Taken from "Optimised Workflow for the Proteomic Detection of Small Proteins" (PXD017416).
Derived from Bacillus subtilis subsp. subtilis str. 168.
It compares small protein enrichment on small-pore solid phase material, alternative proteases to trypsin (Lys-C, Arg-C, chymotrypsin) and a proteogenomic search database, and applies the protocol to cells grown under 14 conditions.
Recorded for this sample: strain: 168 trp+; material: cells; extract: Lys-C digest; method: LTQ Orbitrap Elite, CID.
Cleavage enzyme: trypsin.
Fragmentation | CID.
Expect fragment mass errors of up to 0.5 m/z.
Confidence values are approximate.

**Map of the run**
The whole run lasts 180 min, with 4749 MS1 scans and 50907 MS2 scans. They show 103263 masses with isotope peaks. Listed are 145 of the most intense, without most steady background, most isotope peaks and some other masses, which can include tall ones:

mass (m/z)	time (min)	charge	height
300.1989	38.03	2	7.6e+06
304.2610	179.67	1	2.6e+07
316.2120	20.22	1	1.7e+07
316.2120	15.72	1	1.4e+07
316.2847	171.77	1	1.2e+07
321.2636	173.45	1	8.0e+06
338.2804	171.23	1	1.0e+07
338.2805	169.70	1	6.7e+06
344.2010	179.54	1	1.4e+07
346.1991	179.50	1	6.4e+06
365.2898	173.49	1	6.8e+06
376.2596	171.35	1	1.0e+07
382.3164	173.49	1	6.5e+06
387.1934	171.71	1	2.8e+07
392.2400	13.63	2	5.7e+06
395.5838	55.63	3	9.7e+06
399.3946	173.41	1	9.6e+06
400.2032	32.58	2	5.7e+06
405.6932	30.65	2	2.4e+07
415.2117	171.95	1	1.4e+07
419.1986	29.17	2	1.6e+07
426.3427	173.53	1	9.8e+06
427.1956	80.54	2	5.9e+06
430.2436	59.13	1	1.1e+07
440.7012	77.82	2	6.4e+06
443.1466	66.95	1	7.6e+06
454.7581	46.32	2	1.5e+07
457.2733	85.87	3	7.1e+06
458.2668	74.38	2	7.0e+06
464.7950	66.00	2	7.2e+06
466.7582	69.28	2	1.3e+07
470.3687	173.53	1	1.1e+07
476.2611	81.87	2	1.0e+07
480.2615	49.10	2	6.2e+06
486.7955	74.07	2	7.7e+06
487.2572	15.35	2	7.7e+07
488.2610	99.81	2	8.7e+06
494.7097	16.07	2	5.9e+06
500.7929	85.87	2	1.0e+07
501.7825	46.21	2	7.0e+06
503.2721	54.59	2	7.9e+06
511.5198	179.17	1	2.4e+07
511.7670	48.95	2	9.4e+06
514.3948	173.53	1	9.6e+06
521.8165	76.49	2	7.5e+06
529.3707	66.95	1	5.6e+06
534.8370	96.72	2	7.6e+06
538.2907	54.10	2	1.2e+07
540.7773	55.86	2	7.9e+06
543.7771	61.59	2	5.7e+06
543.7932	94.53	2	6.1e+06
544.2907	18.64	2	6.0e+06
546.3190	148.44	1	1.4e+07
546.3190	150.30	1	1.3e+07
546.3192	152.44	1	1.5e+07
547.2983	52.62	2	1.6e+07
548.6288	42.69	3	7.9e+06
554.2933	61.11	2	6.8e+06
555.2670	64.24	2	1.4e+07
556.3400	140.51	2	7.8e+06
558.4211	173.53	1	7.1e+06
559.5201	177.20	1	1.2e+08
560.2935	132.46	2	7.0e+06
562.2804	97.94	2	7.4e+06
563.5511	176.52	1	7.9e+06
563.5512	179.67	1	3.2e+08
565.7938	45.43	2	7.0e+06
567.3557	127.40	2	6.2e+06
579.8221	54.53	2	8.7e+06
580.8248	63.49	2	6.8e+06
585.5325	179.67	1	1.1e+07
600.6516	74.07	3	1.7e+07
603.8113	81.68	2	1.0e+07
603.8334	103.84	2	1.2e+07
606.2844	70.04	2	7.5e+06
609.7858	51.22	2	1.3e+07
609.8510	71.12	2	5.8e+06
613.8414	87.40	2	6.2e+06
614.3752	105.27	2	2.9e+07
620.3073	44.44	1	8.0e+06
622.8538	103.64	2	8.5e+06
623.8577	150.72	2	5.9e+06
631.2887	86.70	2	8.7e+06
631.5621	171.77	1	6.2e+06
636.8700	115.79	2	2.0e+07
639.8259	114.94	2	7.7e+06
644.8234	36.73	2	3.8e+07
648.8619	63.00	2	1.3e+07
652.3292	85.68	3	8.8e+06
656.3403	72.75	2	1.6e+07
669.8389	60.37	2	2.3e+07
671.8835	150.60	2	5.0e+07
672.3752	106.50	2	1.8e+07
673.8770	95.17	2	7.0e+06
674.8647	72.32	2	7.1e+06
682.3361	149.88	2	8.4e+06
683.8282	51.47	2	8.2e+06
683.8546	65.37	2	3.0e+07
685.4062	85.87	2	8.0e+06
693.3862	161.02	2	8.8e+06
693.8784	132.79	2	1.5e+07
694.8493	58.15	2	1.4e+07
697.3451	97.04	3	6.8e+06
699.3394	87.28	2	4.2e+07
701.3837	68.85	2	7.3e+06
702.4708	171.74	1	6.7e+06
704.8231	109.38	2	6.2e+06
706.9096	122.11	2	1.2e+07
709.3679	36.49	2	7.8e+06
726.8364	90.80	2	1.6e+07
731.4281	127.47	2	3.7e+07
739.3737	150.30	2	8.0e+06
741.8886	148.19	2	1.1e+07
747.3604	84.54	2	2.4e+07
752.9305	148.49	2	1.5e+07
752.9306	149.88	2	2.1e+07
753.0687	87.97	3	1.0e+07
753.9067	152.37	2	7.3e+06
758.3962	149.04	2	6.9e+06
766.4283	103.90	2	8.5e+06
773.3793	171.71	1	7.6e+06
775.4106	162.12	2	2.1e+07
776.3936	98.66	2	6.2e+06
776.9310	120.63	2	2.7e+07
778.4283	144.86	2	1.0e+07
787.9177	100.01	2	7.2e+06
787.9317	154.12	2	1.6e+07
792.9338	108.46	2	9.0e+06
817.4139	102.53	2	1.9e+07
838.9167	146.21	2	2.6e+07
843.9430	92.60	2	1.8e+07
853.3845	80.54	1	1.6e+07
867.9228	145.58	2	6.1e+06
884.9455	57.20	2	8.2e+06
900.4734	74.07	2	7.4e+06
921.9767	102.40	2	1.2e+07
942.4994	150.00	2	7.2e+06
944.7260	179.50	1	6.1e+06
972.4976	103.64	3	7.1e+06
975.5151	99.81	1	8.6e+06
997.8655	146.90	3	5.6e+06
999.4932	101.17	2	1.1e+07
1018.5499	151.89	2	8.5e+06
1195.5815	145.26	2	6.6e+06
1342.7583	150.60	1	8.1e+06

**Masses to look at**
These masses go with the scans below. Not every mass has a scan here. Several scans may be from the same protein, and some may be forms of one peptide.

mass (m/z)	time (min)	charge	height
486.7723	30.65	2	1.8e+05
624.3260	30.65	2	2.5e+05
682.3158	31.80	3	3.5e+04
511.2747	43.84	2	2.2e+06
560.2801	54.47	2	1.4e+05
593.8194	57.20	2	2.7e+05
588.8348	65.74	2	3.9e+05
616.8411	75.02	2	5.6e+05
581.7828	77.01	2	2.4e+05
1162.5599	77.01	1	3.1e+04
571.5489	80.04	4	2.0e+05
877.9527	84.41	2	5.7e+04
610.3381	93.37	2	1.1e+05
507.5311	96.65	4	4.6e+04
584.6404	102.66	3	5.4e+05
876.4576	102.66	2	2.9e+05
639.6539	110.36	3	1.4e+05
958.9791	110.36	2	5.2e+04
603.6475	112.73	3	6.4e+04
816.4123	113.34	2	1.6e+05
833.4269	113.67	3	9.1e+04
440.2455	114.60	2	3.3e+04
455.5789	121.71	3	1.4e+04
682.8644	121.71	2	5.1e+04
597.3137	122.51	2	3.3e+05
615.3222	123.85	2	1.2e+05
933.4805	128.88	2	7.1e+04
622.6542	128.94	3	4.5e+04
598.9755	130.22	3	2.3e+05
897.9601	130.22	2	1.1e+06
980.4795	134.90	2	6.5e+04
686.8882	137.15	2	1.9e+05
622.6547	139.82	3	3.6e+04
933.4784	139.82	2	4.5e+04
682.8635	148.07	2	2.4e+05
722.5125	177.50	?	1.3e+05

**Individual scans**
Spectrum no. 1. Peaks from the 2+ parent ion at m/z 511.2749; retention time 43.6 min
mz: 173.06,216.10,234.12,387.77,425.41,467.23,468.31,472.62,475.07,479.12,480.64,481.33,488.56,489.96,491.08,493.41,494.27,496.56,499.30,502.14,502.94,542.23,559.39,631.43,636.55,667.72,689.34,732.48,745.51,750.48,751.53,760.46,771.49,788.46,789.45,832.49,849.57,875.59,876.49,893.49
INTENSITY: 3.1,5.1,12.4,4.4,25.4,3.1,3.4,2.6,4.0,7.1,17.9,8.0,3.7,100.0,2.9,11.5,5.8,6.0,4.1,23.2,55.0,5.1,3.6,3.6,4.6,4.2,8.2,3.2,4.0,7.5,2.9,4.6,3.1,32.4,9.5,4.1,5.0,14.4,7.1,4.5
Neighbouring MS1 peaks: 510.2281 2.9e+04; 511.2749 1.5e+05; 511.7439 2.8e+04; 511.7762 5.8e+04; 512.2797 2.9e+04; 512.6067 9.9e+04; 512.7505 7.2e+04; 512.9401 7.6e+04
Candidates, best first:
1) [+43.0058]-EVNRFVSK (very likely)
Source protein: Thioredoxin-like protein YtpP (ytpP, O34357)
Labelled peaks:
b1 173.06
y2-18 216.10
y2 234.12
y7^2+ 425.41
precursor-18^2+ 502.14
b4 542.23
y5 636.55
b5 689.34
y6-18 732.48
y6 750.48
y6 13C 751.53
a6 760.46
b6-17 771.49
b6 788.46
b6 13C 789.45
y7-17 832.49
y7 849.57
b7 875.59
b7 13C 876.49

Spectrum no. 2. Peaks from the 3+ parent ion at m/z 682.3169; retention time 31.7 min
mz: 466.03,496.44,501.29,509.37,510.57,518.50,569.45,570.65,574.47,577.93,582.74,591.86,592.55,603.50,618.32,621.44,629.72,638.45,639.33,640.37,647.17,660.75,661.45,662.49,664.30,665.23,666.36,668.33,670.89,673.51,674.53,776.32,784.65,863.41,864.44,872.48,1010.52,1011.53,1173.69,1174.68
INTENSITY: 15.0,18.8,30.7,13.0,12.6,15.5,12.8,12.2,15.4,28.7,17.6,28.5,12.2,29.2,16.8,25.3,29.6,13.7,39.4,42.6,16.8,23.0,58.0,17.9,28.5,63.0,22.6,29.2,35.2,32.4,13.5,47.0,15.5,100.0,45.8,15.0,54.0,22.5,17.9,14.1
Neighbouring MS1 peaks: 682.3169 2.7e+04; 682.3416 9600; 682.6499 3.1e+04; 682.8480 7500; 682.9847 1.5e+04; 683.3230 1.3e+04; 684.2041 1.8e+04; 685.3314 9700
Candidates, best first:
1) DRK[+43.0058]QETAYFSDSNGQQK (long shot)
2) [+43.0058]-DRKQETAYFSDSNGQQK (long shot)
Too few site-determining ions to place the modification firmly.
Source protein: Heme-based aerotactic transducer HemAT (hemAT, O07621), if the peptide is right
Labelled peaks (top candidate):
b8-18^2+ 509.37
b8^2+ 518.50
y5 574.47
b9^2+ 591.86
y6 661.45
y6 13C 662.49
y12^2+ 673.51
y7 776.32
y8 863.41
y8 13C 864.44
b7 872.48
y9 1010.52
y9 13C 1011.53
y10 1173.69
y10 13C 1174.68

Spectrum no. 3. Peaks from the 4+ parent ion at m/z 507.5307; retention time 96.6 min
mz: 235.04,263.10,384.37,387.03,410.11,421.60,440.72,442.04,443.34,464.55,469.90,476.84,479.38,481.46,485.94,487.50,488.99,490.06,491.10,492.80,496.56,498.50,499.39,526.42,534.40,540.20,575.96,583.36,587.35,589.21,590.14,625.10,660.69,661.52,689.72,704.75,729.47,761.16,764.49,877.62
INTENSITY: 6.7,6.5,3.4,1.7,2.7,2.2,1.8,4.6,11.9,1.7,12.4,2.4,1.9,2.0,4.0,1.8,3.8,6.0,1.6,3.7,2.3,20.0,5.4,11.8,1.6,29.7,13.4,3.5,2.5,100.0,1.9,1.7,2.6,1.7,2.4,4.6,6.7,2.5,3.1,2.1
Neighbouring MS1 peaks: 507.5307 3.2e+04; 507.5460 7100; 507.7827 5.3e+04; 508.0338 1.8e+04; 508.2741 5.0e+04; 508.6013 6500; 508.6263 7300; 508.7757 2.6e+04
Candidates, best first:
1) YVFPLSGLVIGHPADRSAK (near certain)
Source protein: FMN reductase [NAD(P)H] (nfrA2, P94424)
Labelled peaks:
a2 235.04
b2 263.10
b3 410.11
y4-18 443.34
y9^2+ 469.90
y10^2+ 526.42
y16^3+ 540.20
y11^2+ 575.96
y17^3+ 589.21
y15^2+ 761.16
b7 764.49
b8 877.62

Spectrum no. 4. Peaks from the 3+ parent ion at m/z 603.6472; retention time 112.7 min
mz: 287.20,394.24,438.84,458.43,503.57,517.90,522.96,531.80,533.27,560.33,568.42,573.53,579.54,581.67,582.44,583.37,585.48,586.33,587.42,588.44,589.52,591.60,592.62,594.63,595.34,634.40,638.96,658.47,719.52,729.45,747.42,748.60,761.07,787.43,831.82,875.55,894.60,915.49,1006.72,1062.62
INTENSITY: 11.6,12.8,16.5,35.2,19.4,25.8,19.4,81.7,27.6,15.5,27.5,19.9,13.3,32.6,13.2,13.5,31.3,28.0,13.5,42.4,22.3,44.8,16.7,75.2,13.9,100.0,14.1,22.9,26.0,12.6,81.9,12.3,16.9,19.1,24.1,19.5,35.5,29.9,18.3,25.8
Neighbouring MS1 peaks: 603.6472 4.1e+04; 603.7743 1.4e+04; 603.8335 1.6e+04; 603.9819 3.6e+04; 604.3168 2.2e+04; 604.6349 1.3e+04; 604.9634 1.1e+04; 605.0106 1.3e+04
Candidates, best first:
1) [+57.0215]-TKEEIEQFLTDSLAK (toss-up)
2) TK[+57.0215]EEIEQFLTDSLAK (long shot)
Too few site-determining ions to place the modification firmly.
Source protein: Thioredoxin-like protein YtpP (ytpP, O34357), if the peptide is right
Labelled peaks (top candidate):
b2 287.20
b6^2+ 394.24
y8-18^2+ 438.84
b7^2+ 458.43
b8-18^2+ 522.96
b8^2+ 531.80
y5 533.27
b9-18^2+ 579.54
b9^2+ 588.44
y6 634.40
b10^2+ 638.96
b5 658.47
y7 747.42
y7 13C 748.60
b6 787.43
b14^2+ 831.82
y8 894.60
b7 915.49
b8 1062.62

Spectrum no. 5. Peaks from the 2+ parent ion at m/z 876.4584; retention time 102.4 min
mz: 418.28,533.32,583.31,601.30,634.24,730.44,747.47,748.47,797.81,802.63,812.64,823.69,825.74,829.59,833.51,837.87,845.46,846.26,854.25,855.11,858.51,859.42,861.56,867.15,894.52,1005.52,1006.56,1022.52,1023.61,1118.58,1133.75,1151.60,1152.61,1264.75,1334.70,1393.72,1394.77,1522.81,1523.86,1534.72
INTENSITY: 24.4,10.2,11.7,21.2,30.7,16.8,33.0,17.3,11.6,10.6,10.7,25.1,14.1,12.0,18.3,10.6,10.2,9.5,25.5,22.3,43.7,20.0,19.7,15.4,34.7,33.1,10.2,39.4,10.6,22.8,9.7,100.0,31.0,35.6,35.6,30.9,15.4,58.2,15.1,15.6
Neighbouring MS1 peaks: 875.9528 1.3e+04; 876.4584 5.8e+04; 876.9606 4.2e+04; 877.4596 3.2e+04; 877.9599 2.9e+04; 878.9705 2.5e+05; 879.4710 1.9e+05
Candidates, best first:
1) TKEEIEQFLTDSLAK (near certain)
Source protein: Thioredoxin-like protein YtpP (ytpP, O34357)
Labelled peaks:
y4 418.28
y5 533.32
b5-18 583.31
b5 601.30
y6 634.24
b6 or y7-17 730.44
y7 747.47
y7 13C 748.47
b7 858.51
b7 13C 859.42
y8 894.52
b8 1005.52
b8 13C 1006.56
y9 1022.52
y9 13C 1023.61
b9 1118.58
y10 1151.60
y10 13C 1152.61
y11 1264.75
b11 1334.70
y12 1393.72
y12 13C 1394.77
y13 1522.81
y13 13C 1523.86
b13 1534.72

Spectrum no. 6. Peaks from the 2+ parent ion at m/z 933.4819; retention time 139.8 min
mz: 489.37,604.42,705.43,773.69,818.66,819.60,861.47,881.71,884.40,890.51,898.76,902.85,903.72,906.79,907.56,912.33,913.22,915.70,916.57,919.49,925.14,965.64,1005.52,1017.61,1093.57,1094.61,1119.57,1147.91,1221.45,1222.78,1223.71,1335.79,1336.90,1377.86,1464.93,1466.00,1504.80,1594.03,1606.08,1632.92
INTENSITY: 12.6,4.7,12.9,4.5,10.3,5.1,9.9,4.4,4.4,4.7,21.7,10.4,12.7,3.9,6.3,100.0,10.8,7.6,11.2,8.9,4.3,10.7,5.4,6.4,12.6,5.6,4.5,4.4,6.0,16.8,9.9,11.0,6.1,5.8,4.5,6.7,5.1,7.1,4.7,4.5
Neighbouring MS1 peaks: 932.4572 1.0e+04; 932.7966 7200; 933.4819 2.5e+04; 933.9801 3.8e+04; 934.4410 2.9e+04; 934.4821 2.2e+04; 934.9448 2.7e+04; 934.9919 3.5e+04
Candidates, best first:
1) [+43.0058]-TKEEIEQFLTDSLAKA (likely)
Source protein: Thioredoxin-like protein YtpP (ytpP, O34357), if the peptide is right
Labelled peaks:
y5 489.37
y6 604.42
y7 705.43
y8 818.66
y8 13C 819.60
y15^2+ 861.47
b7-17 884.40
y9 965.64
y10 1093.57
y10 13C 1094.61
y11 1222.78
y11 13C 1223.71
y12 1335.79
y12 13C 1336.90
b11 1377.86
y14 1594.03

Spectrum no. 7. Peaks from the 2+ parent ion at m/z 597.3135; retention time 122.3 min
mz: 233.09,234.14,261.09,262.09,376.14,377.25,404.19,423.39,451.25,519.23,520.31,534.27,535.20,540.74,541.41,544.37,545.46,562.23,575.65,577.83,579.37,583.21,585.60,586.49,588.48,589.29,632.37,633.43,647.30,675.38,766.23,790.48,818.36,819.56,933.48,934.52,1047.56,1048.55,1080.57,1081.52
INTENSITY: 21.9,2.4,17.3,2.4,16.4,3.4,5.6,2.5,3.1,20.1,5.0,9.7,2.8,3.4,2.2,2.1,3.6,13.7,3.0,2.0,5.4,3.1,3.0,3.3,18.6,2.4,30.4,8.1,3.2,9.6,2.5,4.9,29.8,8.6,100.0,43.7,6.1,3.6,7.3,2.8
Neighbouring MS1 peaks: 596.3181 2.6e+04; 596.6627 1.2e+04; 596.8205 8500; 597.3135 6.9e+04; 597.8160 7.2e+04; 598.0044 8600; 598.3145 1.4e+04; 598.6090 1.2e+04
Candidates, best first:
1) LFDWIDSAVK (near certain)
Source protein: Uncharacterized protein YvlB (yvlB, O34628)
Labelled peaks:
a2 233.09
b2 261.09
b3 376.14
b3 13C 377.25
y4 404.19
y5 519.23
y5 13C 520.31
a4 534.27
y9^2+ 540.74
b4-18 544.37
b4 562.23
precursor-18^2+ 588.48
y6 632.37
y6 13C 633.43
a5 647.30
b5 675.38
b6 790.48
y7 818.36
y8 933.48
y8 13C 934.52
b9 1047.56
b9 13C 1048.55
y9 1080.57
y9 13C 1081.52

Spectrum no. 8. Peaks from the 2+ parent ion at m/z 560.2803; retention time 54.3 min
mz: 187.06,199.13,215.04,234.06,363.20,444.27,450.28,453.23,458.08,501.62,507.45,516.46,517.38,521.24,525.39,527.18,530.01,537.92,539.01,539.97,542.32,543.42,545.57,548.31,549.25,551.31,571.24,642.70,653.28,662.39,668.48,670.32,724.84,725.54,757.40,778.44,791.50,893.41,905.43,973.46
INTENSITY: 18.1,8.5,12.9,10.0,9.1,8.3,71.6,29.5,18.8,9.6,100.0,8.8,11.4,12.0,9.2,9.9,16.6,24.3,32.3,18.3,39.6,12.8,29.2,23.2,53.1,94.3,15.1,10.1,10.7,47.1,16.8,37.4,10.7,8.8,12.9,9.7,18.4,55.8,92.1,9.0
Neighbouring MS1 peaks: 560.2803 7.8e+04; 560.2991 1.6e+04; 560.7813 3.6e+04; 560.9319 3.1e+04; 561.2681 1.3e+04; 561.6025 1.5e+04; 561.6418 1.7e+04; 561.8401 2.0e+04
Candidates, best first:
1) DVNELVSESK (near certain)
Source protein: Heme-based aerotactic transducer HemAT (hemAT, O07621)
Labelled peaks:
a2 187.06
b2 215.04
y2 234.06
y3 363.20
y4 450.28
y8^2+ 453.23
b4 458.08
y5 549.25
precursor-18^2+ 551.31
b5 571.24
b6-17 653.28
y6 662.39
b6 670.32
b7 757.40
y7 791.50
y8 905.43
b9 973.46

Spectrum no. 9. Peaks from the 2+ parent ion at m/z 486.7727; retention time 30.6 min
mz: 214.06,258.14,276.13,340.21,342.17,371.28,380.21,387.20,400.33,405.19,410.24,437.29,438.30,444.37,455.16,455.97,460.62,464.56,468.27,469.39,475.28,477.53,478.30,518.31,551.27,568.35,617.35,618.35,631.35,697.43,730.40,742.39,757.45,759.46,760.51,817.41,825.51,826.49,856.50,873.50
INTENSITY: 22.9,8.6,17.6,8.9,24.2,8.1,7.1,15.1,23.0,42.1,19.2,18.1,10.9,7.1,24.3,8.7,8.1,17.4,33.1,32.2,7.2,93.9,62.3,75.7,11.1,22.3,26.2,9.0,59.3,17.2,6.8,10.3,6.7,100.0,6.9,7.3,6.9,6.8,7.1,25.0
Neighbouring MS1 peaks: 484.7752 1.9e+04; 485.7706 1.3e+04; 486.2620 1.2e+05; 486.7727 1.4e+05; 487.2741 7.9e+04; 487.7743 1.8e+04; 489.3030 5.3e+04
Candidates, best first:
1) VNQILEEK (near certain)
Source protein: Lichenan permease IIC component (licC, P46317)
Labelled peaks:
b2 214.06
y2-18 258.14
y2 276.13
b3 342.17
y6^2+ 380.21
y3-18 387.20
y3 405.19
b4-18 or y7^2+ 437.29
b4 455.16
b4 13C 455.97
precursor-18^2+ 477.53
y4 518.31
b5-17 551.27
b5 568.35
y5 631.35
b6 697.43
y6-17 742.39
y6 759.46
y6 13C 760.51
y7-17 856.50
y7 873.50

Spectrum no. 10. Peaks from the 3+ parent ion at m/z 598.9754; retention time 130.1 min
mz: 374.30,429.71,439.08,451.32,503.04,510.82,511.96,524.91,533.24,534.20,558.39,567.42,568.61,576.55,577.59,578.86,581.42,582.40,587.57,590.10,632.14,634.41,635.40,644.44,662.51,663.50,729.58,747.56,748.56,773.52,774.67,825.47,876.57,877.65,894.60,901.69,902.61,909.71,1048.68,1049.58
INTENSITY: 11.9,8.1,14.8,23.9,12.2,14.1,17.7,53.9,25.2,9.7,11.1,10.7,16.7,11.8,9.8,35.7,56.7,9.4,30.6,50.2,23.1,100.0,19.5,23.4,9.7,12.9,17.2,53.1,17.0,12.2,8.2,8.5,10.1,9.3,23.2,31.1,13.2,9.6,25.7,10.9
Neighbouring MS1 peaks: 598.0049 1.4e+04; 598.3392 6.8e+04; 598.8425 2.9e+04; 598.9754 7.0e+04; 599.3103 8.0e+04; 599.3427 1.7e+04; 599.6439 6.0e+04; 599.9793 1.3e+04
Against scan 5, this peptide measures about 43.00 Da heavier. Shared peaks include that scan's y6, y7 and y8. Moved by the same mass: that scan's b5 to 644.44, b8 to 1048.68.
Candidates, best first:
1) [+43.0058]-TKEEIEQFLTDSLAK (toss-up)
2) TK[+43.0058]EEIEQFLTDSLAK (long shot)
Too few site-determining ions to place the modification firmly.
Source protein: Thioredoxin-like protein YtpP (ytpP, O34357), if the peptide is right
Labelled peaks (top candidate):
a3 or y7^2+ 374.30
b7^2+ 451.32
y9-18^2+ 503.04
y9^2+ 511.96
b8^2+ 524.91
y10-18^2+ 567.42
y10^2+ 576.55
b9^2+ 581.42
b10^2+ 632.14
y6 634.41
y6 13C 635.40
b5 644.44
y7 747.56
y7 13C 748.56
b6 773.52
y8-18 876.57
y8 894.60
b8 1048.68
b8 13C 1049.58

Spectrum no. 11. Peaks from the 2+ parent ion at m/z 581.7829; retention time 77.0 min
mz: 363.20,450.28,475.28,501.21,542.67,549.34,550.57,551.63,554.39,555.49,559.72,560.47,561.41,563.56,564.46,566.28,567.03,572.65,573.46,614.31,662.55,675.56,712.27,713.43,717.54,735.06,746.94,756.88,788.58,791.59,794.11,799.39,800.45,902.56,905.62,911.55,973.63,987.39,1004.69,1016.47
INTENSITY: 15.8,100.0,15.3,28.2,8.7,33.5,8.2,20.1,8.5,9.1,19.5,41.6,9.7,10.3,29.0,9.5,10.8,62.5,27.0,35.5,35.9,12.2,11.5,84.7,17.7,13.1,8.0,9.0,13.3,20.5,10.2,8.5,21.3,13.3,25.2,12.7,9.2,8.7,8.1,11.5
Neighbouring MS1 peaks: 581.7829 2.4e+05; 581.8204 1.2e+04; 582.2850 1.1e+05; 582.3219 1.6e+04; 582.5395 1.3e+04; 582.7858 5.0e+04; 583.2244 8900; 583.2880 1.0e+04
Against scan 8, this peptide measures about 43.01 Da heavier. Recurring here: that scan's y3, y4, y5, y6, y7 and y8. Moved by the same mass: scan 8's b4 to 501.21, b5 to 614.31, b6 to 713.43, b7 to 800.45, b9 to 1016.47.
Candidates, best first:
1) [+43.0058]-DVNELVSESK (very likely)
Source protein: Heme-based aerotactic transducer HemAT (hemAT, O07621)
Labelled peaks:
y3 363.20
y4 450.28
b4 501.21
y5 549.34
precursor-18^2+ 572.65
b5 614.31
y6 662.55
b6 713.43
y7 791.59
b7 800.45
y8 905.62
b8-18 911.55
y9 1004.69
b9 1016.47

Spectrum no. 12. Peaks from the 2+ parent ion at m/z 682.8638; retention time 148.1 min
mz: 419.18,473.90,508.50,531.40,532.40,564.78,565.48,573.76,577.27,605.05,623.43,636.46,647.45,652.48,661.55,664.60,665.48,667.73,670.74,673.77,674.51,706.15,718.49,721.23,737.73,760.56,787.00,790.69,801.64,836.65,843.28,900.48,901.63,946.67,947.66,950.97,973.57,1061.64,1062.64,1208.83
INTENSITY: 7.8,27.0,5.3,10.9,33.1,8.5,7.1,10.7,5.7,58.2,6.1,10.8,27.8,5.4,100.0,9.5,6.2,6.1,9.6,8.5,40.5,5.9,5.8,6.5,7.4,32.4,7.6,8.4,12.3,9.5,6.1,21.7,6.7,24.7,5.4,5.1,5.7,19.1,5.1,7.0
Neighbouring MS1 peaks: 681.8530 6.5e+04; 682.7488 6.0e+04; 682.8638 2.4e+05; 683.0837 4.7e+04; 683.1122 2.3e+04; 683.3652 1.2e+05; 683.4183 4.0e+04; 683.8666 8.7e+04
Candidates, best first:
1) [+43.0058]-LFDWIDSAVKK (very likely)
Source protein: Uncharacterized protein YvlB (yvlB, O34628)
Labelled peaks:
b3 419.18
y8^2+ 473.90
y9^2+ 531.40
y5 532.40
a4 577.27
y10^2+ 605.05
y6 647.45
precursor-18^2+ 673.77
b5 718.49
y7 760.56
y8 946.67
y8 13C 947.66
b8-18 973.57
y9 1061.64
y10 1208.83

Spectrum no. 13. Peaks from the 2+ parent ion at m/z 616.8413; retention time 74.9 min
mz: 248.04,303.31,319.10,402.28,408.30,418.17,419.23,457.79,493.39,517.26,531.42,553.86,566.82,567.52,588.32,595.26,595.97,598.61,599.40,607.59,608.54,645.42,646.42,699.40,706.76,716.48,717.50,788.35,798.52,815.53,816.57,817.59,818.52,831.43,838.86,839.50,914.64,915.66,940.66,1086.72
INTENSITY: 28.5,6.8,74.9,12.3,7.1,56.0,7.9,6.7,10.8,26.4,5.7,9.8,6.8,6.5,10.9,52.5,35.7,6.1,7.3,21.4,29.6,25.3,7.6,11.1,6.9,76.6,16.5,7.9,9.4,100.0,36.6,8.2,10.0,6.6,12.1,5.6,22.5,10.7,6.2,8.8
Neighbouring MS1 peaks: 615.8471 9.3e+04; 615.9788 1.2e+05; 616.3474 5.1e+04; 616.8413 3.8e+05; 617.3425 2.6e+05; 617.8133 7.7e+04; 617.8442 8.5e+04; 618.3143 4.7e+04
Candidates, best first:
1) [+43.0058]-GFAVVANEVRK (very likely)
Source protein: Heme-based aerotactic transducer HemAT (hemAT, O07621)
Labelled peaks:
b2 248.04
y2 303.31
b3 319.10
y3 402.28
y7^2+ 408.30
b4 418.17
b4 13C 419.23
y8^2+ 457.79
y9^2+ 493.39
b5 517.26
y4 531.42
y10^2+ 566.82
b6 588.32
y5 645.42
y5 13C 646.42
y6-17 699.40
y6 716.48
y6 13C 717.50
y7-17 798.52
y7 815.53
y7 13C 816.57
b8 831.43
y8 914.64
y8 13C 915.66
b10 1086.72

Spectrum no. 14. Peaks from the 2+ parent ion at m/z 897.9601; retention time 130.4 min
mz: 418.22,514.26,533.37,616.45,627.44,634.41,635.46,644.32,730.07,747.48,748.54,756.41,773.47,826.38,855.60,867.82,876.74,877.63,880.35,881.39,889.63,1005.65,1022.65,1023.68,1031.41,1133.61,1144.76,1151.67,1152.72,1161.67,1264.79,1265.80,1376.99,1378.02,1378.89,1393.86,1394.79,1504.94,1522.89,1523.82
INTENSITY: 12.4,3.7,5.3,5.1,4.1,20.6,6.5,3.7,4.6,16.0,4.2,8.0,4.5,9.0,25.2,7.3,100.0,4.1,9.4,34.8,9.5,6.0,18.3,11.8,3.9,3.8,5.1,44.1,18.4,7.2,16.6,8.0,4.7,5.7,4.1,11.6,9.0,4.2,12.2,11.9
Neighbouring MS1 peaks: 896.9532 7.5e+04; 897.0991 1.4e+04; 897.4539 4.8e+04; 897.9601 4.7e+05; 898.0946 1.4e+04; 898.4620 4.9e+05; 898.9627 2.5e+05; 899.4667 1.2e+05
Compared with scan 5, this peptide measures about 43.00 Da heavier. Shared peaks include scan 5's y5, y6, y7, y9, y10, y11, y12 and y13. Moved by the same mass: scan 5's b5 to 644.32, b9 to 1161.67.
Candidates, best first:
1) [+43.0058]-TKEEIEQFLTDSLAK (toss-up)
2) TK[+43.0058]EEIEQFLTDSLAK (long shot)
Too few site-determining ions to place the modification firmly.
Source protein: Thioredoxin-like protein YtpP (ytpP, O34357)
Labelled peaks (top candidate):
y4 418.22
b4-17 514.26
y5 533.37
b5-17 627.44
y6 634.41
y6 13C 635.46
b5 644.32
y7 747.48
y7 13C 748.54
b6-17 756.41
b6 773.47
y14^2+ 826.38
y9-17 1005.65
y9 1022.65
y9 13C 1023.68
b9-17 1144.76
y10 1151.67
y10 13C 1152.72
b9 1161.67
y11 1264.79
y11 13C 1265.80
y12 1393.86
y12 13C 1394.79
y13-18 1504.94
y13 1522.89
y13 13C 1523.82

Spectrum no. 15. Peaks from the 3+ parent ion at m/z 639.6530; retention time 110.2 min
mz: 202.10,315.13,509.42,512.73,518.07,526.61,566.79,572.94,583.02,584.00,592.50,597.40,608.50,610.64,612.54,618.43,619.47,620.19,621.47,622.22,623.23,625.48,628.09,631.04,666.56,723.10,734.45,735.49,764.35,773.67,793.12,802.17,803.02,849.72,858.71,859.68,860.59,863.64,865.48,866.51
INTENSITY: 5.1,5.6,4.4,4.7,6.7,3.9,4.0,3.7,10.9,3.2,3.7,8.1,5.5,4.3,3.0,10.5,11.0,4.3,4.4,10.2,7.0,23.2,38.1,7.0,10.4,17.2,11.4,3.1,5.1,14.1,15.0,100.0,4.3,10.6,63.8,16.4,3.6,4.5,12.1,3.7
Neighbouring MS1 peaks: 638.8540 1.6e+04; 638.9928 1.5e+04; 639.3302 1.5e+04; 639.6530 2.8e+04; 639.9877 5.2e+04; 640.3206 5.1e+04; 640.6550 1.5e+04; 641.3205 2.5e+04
Candidates, best first:
1) SNLGTLSHELMDVEMLK (near certain)
Source protein: Uncharacterized protein YvlB (yvlB, O34628)
Labelled peaks:
b2 202.10
b3 315.13
b11^2+ 592.50
y5 619.47
y11^2+ 666.56
y12^2+ 723.10
y6 734.45
y6 13C 735.49
y13^2+ 773.67
y14-18^2+ 793.12
y14^2+ 802.17
y15-18^2+ 849.72
y15^2+ 858.71
y7 865.48
y7 13C 866.51

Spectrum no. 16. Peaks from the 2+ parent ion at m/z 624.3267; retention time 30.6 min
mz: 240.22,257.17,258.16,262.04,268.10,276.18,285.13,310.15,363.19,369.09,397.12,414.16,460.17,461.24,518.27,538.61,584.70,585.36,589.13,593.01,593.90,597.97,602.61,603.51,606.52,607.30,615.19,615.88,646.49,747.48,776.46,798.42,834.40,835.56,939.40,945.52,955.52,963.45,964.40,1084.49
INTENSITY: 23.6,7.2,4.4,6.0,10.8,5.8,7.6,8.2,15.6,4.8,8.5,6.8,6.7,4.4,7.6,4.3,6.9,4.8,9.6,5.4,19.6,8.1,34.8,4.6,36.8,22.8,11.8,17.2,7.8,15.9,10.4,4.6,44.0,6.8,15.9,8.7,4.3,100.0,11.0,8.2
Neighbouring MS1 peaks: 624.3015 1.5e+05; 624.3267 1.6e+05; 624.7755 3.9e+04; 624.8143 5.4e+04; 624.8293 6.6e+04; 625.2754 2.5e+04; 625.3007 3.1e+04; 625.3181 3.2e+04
Candidates, best first:
1) [+43.0058]-KIESTQELEK (likely)
2) K[+43.0058]IESTQELEK (long shot)
Too few site-determining ions to place the modification firmly.
Source protein: Thioredoxin-like protein YtpP (ytpP, O34357)
Labelled peaks (top candidate):
a2 257.17
b2-17 268.10
y2 276.18
b2 285.13
b3-17 397.12
b3 414.16
y4 518.27
b5-17 585.36
b5 602.61
b5 13C 603.51
precursor-18^2+ 615.19
y5 646.49
y6 747.48
y7 834.40
y7 13C 835.56
y8-18 945.52
b8-17 955.52
y8 963.45
y8 13C 964.40
b9-17 1084.49

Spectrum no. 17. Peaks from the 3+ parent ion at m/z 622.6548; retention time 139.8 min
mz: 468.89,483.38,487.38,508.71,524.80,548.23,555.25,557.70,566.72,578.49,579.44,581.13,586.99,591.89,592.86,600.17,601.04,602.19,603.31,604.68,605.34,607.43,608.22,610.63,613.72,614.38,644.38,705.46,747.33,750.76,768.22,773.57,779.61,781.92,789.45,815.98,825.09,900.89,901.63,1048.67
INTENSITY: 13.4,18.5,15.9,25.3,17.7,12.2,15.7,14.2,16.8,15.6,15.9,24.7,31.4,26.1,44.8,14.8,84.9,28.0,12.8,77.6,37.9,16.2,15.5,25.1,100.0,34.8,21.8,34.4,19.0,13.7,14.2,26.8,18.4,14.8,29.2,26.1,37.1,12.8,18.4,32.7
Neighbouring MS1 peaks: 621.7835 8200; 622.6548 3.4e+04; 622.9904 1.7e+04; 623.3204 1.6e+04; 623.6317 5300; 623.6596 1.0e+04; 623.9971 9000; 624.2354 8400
Candidates, best first:
1) [+43.0058]-TKEEIEQFLTDSLAKA (likely)
2) TK[+43.0058]EEIEQFLTDSLAKA (long shot)
Too few site-determining ions to place the modification firmly.
Source protein: Thioredoxin-like protein YtpP (ytpP, O34357), if the peptide is right
Labelled peaks (top candidate):
y9^2+ 483.38
b8^2+ 524.80
y6 604.68
b5 644.38
y7 705.46
b6 773.57
b14^2+ 825.09
b7 901.63
b8 1048.67

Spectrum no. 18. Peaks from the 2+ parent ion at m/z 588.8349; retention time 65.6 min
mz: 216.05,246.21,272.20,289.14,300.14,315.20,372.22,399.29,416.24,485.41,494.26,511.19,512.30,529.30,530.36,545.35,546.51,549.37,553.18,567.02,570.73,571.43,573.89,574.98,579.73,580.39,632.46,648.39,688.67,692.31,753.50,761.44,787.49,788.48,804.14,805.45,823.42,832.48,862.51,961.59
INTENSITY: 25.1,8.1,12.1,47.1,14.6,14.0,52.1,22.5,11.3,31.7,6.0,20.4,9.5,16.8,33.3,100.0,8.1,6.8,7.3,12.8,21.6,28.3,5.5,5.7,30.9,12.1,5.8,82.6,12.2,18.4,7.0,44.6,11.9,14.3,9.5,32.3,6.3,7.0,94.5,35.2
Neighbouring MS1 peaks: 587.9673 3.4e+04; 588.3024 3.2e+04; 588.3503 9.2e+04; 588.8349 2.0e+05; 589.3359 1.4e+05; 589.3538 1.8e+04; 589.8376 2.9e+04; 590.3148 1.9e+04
Candidates, best first:
1) TNVTLYIPQK (near certain)
Source protein: Uncharacterized protein YvlB (yvlB, O34628)
Labelled peaks:
b2 216.05
b3 315.20
y3 372.22
b4-17 399.29
b4 416.24
y4 485.41
b5 529.30
precursor-18^2+ 579.73
y5 648.39
b6 692.31
y6 761.44
b7-18 787.49
b7-17 788.48
b7 805.45
y7 862.51
y8 961.59

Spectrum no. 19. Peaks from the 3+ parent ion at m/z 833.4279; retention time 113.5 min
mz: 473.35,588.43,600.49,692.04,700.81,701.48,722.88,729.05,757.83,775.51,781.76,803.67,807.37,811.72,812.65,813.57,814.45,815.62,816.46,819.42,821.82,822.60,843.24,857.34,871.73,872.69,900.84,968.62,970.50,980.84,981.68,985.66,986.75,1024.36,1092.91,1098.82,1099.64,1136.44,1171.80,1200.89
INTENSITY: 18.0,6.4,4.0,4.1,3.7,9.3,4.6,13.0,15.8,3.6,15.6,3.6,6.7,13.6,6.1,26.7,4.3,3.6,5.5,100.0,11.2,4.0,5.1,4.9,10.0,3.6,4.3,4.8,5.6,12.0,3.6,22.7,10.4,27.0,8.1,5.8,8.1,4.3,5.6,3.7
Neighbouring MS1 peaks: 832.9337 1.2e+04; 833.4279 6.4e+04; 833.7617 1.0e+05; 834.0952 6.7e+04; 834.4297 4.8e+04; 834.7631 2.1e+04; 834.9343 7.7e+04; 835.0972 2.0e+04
Candidates, best first:
1) [+43.0058]-LASHSC[+57.0215]GTIEAETINGLIDLRGK (very likely)
Source protein: Uncharacterized protein YvlB (yvlB, O34628)
Labelled peaks:
y4 473.35
y5 588.43
y11^2+ 600.49
y6 701.48
y20^3+ 729.05
y21^3+ or b14^2+ 757.83
y22^3+ 781.76
y15^2+ 821.82
b8 857.34
y8 871.73
y8 13C 872.69
y17^2+ 900.84
y9-17 968.62
b9 970.50
y18^2+ 980.84
y9 985.66
y9 13C 986.75
y19^2+ 1024.36
y20^2+ 1092.91
y10 1098.82
b10 1099.64
y21^2+ 1136.44
y22^2+ 1171.80

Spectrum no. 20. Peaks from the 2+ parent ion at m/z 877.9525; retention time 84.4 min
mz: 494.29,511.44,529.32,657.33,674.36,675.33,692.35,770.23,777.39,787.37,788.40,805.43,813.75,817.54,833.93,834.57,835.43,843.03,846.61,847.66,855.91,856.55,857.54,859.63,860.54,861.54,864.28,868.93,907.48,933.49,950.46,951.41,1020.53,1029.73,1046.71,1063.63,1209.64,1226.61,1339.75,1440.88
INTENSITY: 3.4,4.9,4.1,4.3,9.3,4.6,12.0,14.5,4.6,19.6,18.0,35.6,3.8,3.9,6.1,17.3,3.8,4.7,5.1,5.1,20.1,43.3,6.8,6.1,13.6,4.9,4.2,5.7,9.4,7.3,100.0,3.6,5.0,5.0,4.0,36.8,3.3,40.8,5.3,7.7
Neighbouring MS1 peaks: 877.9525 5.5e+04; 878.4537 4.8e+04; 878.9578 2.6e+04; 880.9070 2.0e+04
Candidates, best first:
1) TNVTLYIPQK[+43.0058]EYDK (long shot)
Source protein: Uncharacterized protein YvlB (yvlB, O34628), if the peptide is right
Labelled peaks:
b5 529.32
b6-18 674.36
b6 692.35
y12^2+ 770.23
a7 777.39
b7-18 787.37
b7 805.43
precursor-18^2+ 868.93
y7-17 933.49
y7 950.46
y7 13C 951.41
y8 1063.63
y9-17 1209.64
y9 1226.61
y10 1339.75
y11 1440.88

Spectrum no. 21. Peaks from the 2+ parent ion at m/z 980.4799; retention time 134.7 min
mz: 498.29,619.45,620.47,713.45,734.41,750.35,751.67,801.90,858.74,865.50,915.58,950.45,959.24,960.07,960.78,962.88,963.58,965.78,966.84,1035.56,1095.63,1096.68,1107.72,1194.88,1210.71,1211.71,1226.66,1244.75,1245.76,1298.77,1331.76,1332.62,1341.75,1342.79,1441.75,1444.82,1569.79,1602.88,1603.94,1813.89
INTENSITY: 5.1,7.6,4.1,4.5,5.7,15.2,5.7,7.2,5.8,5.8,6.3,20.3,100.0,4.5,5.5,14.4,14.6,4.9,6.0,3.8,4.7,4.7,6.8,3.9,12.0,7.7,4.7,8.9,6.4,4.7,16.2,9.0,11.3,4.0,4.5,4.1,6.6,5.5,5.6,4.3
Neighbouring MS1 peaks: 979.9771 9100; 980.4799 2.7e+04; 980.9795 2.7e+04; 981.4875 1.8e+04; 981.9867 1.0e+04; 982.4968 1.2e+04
Compared with scan 15, the neutral mass is about 43.01 Da heavier. Recurring here: that scan's y5, y6, y7, y14^2+ and y15^2+.
Candidates, best first:
1) [+43.0058]-SNLGTLSHELMDVEMLK (very likely)
Source protein: Uncharacterized protein YvlB (yvlB, O34628)
Labelled peaks:
b5-18 498.29
y5 619.45
y5 13C 620.47
y6 734.41
y14^2+ 801.90
y15^2+ 858.74
y7 865.50
y16^2+ 915.58
b10 1095.63
y9 1107.72
y10 1244.75
y10 13C 1245.76
y11 1331.76
y11 13C 1332.62
b12 1341.75
b12 13C 1342.79
y12 1444.82
b14 1569.79
y14 1602.88
y14 13C 1603.94
b16 1813.89

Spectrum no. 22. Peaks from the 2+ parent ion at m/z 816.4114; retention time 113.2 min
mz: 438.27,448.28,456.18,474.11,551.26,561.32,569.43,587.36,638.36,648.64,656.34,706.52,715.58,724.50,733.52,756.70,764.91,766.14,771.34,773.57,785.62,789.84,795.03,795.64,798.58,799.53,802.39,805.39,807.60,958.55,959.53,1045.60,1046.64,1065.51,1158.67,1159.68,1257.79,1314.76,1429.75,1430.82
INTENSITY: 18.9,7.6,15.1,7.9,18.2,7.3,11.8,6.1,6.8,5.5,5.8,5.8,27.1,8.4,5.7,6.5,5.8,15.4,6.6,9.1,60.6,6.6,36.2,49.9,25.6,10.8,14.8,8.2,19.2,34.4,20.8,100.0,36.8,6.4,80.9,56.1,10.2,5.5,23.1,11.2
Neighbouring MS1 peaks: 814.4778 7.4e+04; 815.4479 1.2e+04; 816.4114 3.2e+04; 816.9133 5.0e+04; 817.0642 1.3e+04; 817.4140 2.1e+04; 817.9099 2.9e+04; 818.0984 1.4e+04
Candidates, best first:
1) TTN[+0.9840]GVLSFSYLTAEK (near certain)
Source protein: Uncharacterized protein YvlB (yvlB, O34628)
Labelled peaks:
y4 448.28
b5-18 456.18
y5 561.32
b6-18 569.43
b6 587.36
b7-18 656.34
y13^2+ 715.58
y6 724.50
y14^2+ 766.14
precursor-18^2+ 807.60
y8 958.55
y8 13C 959.53
y9 1045.60
y9 13C 1046.64
y10 1158.67
y10 13C 1159.68
y11 1257.79
y12 1314.76
y13 1429.75
y13 13C 1430.82

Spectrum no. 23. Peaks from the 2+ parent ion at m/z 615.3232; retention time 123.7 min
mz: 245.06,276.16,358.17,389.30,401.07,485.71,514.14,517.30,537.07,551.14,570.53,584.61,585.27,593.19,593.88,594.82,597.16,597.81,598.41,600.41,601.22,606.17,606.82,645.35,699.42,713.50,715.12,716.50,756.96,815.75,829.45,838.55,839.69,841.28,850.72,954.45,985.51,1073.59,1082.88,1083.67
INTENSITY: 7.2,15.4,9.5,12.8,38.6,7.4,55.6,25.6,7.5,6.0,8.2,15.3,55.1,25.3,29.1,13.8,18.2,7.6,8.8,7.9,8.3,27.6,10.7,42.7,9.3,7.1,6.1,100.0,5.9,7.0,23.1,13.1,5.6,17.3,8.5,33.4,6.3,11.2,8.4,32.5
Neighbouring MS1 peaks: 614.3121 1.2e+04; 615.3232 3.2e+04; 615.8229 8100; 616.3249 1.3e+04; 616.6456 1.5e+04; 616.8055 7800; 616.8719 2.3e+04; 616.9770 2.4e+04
Candidates, best first:
1) [+43.0058]-LDEIAQQIEK (very likely)
Source protein: Heme-based aerotactic transducer HemAT (hemAT, O07621)
Labelled peaks:
y2 276.16
y3 389.30
b3 401.07
b4 514.14
y4 517.30
b5 585.27
precursor-18^2+ 606.17
y5 645.35
y6-17 699.42
b6 713.50
y6 716.50
y7 829.45
b7 841.28
b8 954.45
y9 1073.59
b9 1083.67

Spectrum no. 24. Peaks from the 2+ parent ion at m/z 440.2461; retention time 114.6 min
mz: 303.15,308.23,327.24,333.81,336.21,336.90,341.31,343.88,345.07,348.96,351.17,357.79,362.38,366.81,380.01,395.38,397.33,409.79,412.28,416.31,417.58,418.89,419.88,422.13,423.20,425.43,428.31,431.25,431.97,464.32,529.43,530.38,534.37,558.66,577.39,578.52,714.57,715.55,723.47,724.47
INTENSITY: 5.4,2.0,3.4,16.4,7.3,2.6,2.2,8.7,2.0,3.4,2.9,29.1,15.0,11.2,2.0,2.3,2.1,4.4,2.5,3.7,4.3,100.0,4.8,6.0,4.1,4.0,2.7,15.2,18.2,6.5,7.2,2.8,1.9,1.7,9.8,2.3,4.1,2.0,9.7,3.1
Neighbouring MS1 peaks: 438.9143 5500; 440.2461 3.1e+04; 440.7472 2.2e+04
Candidates, best first:
1) [+43.0058]-LGHLLHF (very likely)
Source protein: Riboflavin biosynthesis protein RibBA (ribBA, P17620)
Labelled peaks:
y2 303.15
y5^2+ 333.81
b3 351.17
b6^2+ 357.79
y6^2+ 362.38
y3 416.31
precursor-18^2+ 431.25
b4 464.32
y4 529.43
y4 13C 530.38
b5 577.39
b5 13C 578.52
b6 714.57
b6 13C 715.55
y6 723.47
y6 13C 724.47

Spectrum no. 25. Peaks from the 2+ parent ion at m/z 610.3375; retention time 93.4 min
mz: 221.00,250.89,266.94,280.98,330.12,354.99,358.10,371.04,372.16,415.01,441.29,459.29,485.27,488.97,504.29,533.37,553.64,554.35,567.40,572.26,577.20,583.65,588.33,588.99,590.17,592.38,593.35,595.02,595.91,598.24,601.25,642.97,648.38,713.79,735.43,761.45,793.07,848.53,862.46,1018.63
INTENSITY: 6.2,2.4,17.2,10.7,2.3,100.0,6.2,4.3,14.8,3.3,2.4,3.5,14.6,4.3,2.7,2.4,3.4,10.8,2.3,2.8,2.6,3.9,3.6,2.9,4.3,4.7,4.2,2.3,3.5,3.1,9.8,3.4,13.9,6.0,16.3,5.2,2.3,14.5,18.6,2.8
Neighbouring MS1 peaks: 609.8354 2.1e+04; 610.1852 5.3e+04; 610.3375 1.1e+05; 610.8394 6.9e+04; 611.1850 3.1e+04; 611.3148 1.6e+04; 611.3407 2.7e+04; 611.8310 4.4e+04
Against scan 18, this peptide measures about 43.01 Da heavier. Shared peaks include scan 18's y3, y4, y5, y6 and y7. Moved by the same mass: that scan's b3 to 358.10, b4 to 459.29, b5 to 572.26, b6 to 735.43, b7 to 848.53.
Candidates, best first:
1) [+43.0058]-TNVTLYIPQK (very likely)
Source protein: Uncharacterized protein YvlB (yvlB, O34628)
Labelled peaks:
a3 330.12
y3-17 354.99
b3 358.10
y3 372.16
b4-18 441.29
b4 459.29
y4 485.27
b5-18 554.35
b5 572.26
precursor-18^2+ 601.25
y5 648.38
b6 735.43
y6 761.45
b7 848.53
y7 862.46

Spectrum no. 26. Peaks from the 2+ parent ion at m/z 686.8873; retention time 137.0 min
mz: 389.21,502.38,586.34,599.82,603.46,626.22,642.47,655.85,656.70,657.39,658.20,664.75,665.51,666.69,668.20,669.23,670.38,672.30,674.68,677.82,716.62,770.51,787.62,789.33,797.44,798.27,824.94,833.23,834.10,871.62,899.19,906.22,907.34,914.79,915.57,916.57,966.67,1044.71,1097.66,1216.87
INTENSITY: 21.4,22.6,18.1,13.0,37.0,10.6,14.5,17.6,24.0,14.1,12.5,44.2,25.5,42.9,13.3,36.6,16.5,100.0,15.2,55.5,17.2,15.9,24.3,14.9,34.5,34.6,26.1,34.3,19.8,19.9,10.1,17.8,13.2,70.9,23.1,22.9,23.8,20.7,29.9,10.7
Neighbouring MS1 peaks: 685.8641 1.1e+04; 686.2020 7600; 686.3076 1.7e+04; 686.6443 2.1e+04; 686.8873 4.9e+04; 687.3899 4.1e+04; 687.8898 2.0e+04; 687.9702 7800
Candidates, best first:
1) [+43.0058]-LTAQEALTLIEK (very likely)
Source protein: Uncharacterized protein YvlB (yvlB, O34628)
Labelled peaks:
y3 389.21
y4 502.38
b5 586.34
y5 603.46
b6 657.39
precursor-18^2+ 677.82
y6 716.62
b7 770.51
y7 787.62
b8 871.62
y8 916.57
b9-18 966.67
y9 1044.71
b10 1097.66
y11 1216.87

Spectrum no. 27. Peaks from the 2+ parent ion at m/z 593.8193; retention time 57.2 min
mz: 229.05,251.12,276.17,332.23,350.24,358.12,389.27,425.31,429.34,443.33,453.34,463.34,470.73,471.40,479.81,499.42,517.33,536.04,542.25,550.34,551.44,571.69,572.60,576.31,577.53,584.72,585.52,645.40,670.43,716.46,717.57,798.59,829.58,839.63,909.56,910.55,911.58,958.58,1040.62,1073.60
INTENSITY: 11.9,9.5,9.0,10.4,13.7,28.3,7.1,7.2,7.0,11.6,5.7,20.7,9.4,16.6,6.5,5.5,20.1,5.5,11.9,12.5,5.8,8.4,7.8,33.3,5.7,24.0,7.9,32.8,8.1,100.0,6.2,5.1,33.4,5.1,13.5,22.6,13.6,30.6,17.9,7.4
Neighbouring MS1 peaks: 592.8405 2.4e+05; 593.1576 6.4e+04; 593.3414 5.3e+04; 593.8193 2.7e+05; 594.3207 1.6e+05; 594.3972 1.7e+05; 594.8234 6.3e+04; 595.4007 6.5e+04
Compared with scan 23, this peptide measures about 43.01 Da lighter. Recurring here: that scan's y2, y3, y4, y5, y6, y7 and y9. Moved by the same mass: scan 23's b3 to 358.12, b4 to 471.40, b5 to 542.25, b6 to 670.43, b7 to 798.59.
Candidates, best first:
1) LDEIAQQIEK (near certain)
Source protein: Heme-based aerotactic transducer HemAT (hemAT, O07621)
Labelled peaks:
b2 229.05
y2 276.17
b3 358.12
y3 389.27
a4 443.33
b4-18 453.34
b4 471.40
y8^2+ 479.81
y4-18 499.42
y4 517.33
b5 542.25
precursor-18^2+ 584.72
y5 645.40
b6 670.43
y6 716.46
y6 13C 717.57
b7 798.59
y7 829.58
b8 911.58
y8 958.58
b9 1040.62
y9 1073.60

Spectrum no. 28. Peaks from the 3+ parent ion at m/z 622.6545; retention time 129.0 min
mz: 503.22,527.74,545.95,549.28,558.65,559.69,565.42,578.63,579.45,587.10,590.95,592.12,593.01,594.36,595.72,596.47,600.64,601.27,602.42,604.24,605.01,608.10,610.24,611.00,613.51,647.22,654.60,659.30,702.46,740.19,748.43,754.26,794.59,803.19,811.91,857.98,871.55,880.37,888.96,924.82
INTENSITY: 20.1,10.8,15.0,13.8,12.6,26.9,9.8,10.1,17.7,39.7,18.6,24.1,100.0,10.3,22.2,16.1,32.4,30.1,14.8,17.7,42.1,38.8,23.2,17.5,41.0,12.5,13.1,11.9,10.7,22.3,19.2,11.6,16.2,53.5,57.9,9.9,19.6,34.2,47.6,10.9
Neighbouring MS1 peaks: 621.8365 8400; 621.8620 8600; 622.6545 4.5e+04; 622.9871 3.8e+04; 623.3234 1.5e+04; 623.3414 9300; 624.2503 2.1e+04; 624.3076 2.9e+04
Compared with scan 5, the neutral mass is about 114.04 Da heavier. Shared peaks include scan 5's b5. Shifted by that mass: scan 5's y5 to 647.22 (y6 here), y6 to 748.43 (y7 here).
Candidates, best first:
1) TKEEIEQFLTDSLAK[+43.0058]A (very likely)
Source protein: Thioredoxin-like protein YtpP (ytpP, O34357)
Labelled peaks:
b8^2+ 503.22
b15^3+ 593.01
b5 601.27
b5 13C 602.42
b10^2+ 610.24
y6 647.22
b12-18^2+ or a6 702.46
y7 748.43
b14^2+ 803.19
b15^2+ 888.96

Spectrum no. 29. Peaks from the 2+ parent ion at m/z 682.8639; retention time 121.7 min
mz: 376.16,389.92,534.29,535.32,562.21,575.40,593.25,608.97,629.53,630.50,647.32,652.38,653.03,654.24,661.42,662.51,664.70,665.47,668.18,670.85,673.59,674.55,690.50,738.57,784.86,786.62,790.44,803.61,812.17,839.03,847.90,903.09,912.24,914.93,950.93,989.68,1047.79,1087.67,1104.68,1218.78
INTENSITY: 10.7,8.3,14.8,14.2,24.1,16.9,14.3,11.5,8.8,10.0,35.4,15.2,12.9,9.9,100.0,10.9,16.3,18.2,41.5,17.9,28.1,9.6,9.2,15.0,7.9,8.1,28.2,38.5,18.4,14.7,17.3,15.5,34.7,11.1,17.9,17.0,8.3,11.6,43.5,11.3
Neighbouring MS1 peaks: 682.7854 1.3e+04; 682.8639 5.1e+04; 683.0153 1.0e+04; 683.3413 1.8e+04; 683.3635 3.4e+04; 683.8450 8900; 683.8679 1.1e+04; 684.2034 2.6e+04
Relative to scan 7, the neutral mass is about 171.10 Da heavier. The peaks in common include scan 7's b3, b4 and b6. Moved by the same mass: scan 7's b9 to 1218.78 (b10 here), y4 to 575.40 (y5 here), y5 to 690.50 (y6 here), y6 to 803.61 (y7 here), y7 to 989.68 (y8 here).
Candidates, best first:
1) LFDWIDSAVK[+43.0058]K (very likely)
Source protein: Uncharacterized protein YvlB (yvlB, O34628)
Labelled peaks:
b3 376.16
a4 534.29
b4 562.21
y5 575.40
y6 690.50
b6 790.44
y7 803.61
y8 989.68
y9-17 1087.67
y9 1104.68
b10 1218.78

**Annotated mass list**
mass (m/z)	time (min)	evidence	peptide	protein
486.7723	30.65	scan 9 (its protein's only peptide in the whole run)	VNQILEEK	licC (rests on one peptide)
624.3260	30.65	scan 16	[+43.0058]-KIESTQELEK (site uncertain)	ytpP
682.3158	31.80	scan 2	DRK[+43.0058]QETAYFSDSNGQQK (only a guess)	hemAT, if the peptide is right
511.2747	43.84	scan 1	[+43.0058]-EVNRFVSK	ytpP
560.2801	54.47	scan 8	DVNELVSESK	hemAT
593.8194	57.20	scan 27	LDEIAQQIEK	hemAT
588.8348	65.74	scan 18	TNVTLYIPQK	yvlB
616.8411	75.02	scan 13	[+43.0058]-GFAVVANEVRK	hemAT
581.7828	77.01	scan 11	[+43.0058]-DVNELVSESK	hemAT
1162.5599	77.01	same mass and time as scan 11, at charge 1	[+43.0058]-DVNELVSESK	hemAT
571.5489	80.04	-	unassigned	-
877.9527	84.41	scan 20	TNVTLYIPQK[+43.0058]EYDK (only a guess)	yvlB, if the peptide is right
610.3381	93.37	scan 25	[+43.0058]-TNVTLYIPQK	yvlB
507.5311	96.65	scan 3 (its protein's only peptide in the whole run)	YVFPLSGLVIGHPADRSAK	nfrA2 (rests on one peptide)
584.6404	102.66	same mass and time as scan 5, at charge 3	TKEEIEQFLTDSLAK	ytpP
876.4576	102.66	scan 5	TKEEIEQFLTDSLAK	ytpP
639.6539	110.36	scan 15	SNLGTLSHELMDVEMLK	yvlB
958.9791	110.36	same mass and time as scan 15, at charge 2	SNLGTLSHELMDVEMLK	yvlB
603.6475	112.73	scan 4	[+57.0215]-TKEEIEQFLTDSLAK (uncertain)	ytpP, if the peptide is right
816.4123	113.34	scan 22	TTN[+0.9840]GVLSFSYLTAEK	yvlB
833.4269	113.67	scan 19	[+43.0058]-LASHSC[+57.0215]GTIEAETINGLIDLRGK	yvlB
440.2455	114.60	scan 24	[+43.0058]-LGHLLHF	ribBA
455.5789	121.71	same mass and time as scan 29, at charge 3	LFDWIDSAVK[+43.0058]K	yvlB
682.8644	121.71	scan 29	LFDWIDSAVK[+43.0058]K	yvlB
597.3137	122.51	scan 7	LFDWIDSAVK	yvlB
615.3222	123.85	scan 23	[+43.0058]-LDEIAQQIEK	hemAT
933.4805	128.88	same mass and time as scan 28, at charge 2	TKEEIEQFLTDSLAK[+43.0058]A	ytpP
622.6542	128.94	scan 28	TKEEIEQFLTDSLAK[+43.0058]A	ytpP
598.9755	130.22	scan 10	[+43.0058]-TKEEIEQFLTDSLAK (uncertain)	ytpP, if the peptide is right
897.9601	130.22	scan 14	[+43.0058]-TKEEIEQFLTDSLAK (site uncertain)	ytpP
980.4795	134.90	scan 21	[+43.0058]-SNLGTLSHELMDVEMLK	yvlB
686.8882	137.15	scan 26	[+43.0058]-LTAQEALTLIEK	yvlB
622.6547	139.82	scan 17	[+43.0058]-TKEEIEQFLTDSLAKA (uncertain)	ytpP, if the peptide is right
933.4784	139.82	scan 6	[+43.0058]-TKEEIEQFLTDSLAKA (uncertain)	ytpP, if the peptide is right
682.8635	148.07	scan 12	[+43.0058]-LFDWIDSAVKK	yvlB
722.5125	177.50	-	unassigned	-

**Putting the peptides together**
- Scans 1, 5, 14, 16 and 28: 4 peptides of Thioredoxin-like protein YtpP (ytpP, O34357). These scans cover residues 3-12, 81-88 and 92-107 of its 107 residues. Scans 4, 6, 10 and 17 may belong here too.
- Scans 7, 12, 15, 18, 19, 21, 22, 25, 26 and 29: 7 peptides of Uncharacterized protein YvlB (yvlB, O34628). These scans cover residues 17-28, 70-80, 174-183, 211-225, 237-259 and 309-325 of its 365 residues. Scan 20 may belong here too.
- Scans 8, 11, 13, 23 and 27: 3 peptides of Heme-based aerotactic transducer HemAT (hemAT, O07621). These scans cover residues 279-288, 320-330 and 362-371 of its 432 residues. Scan 2 may belong here too.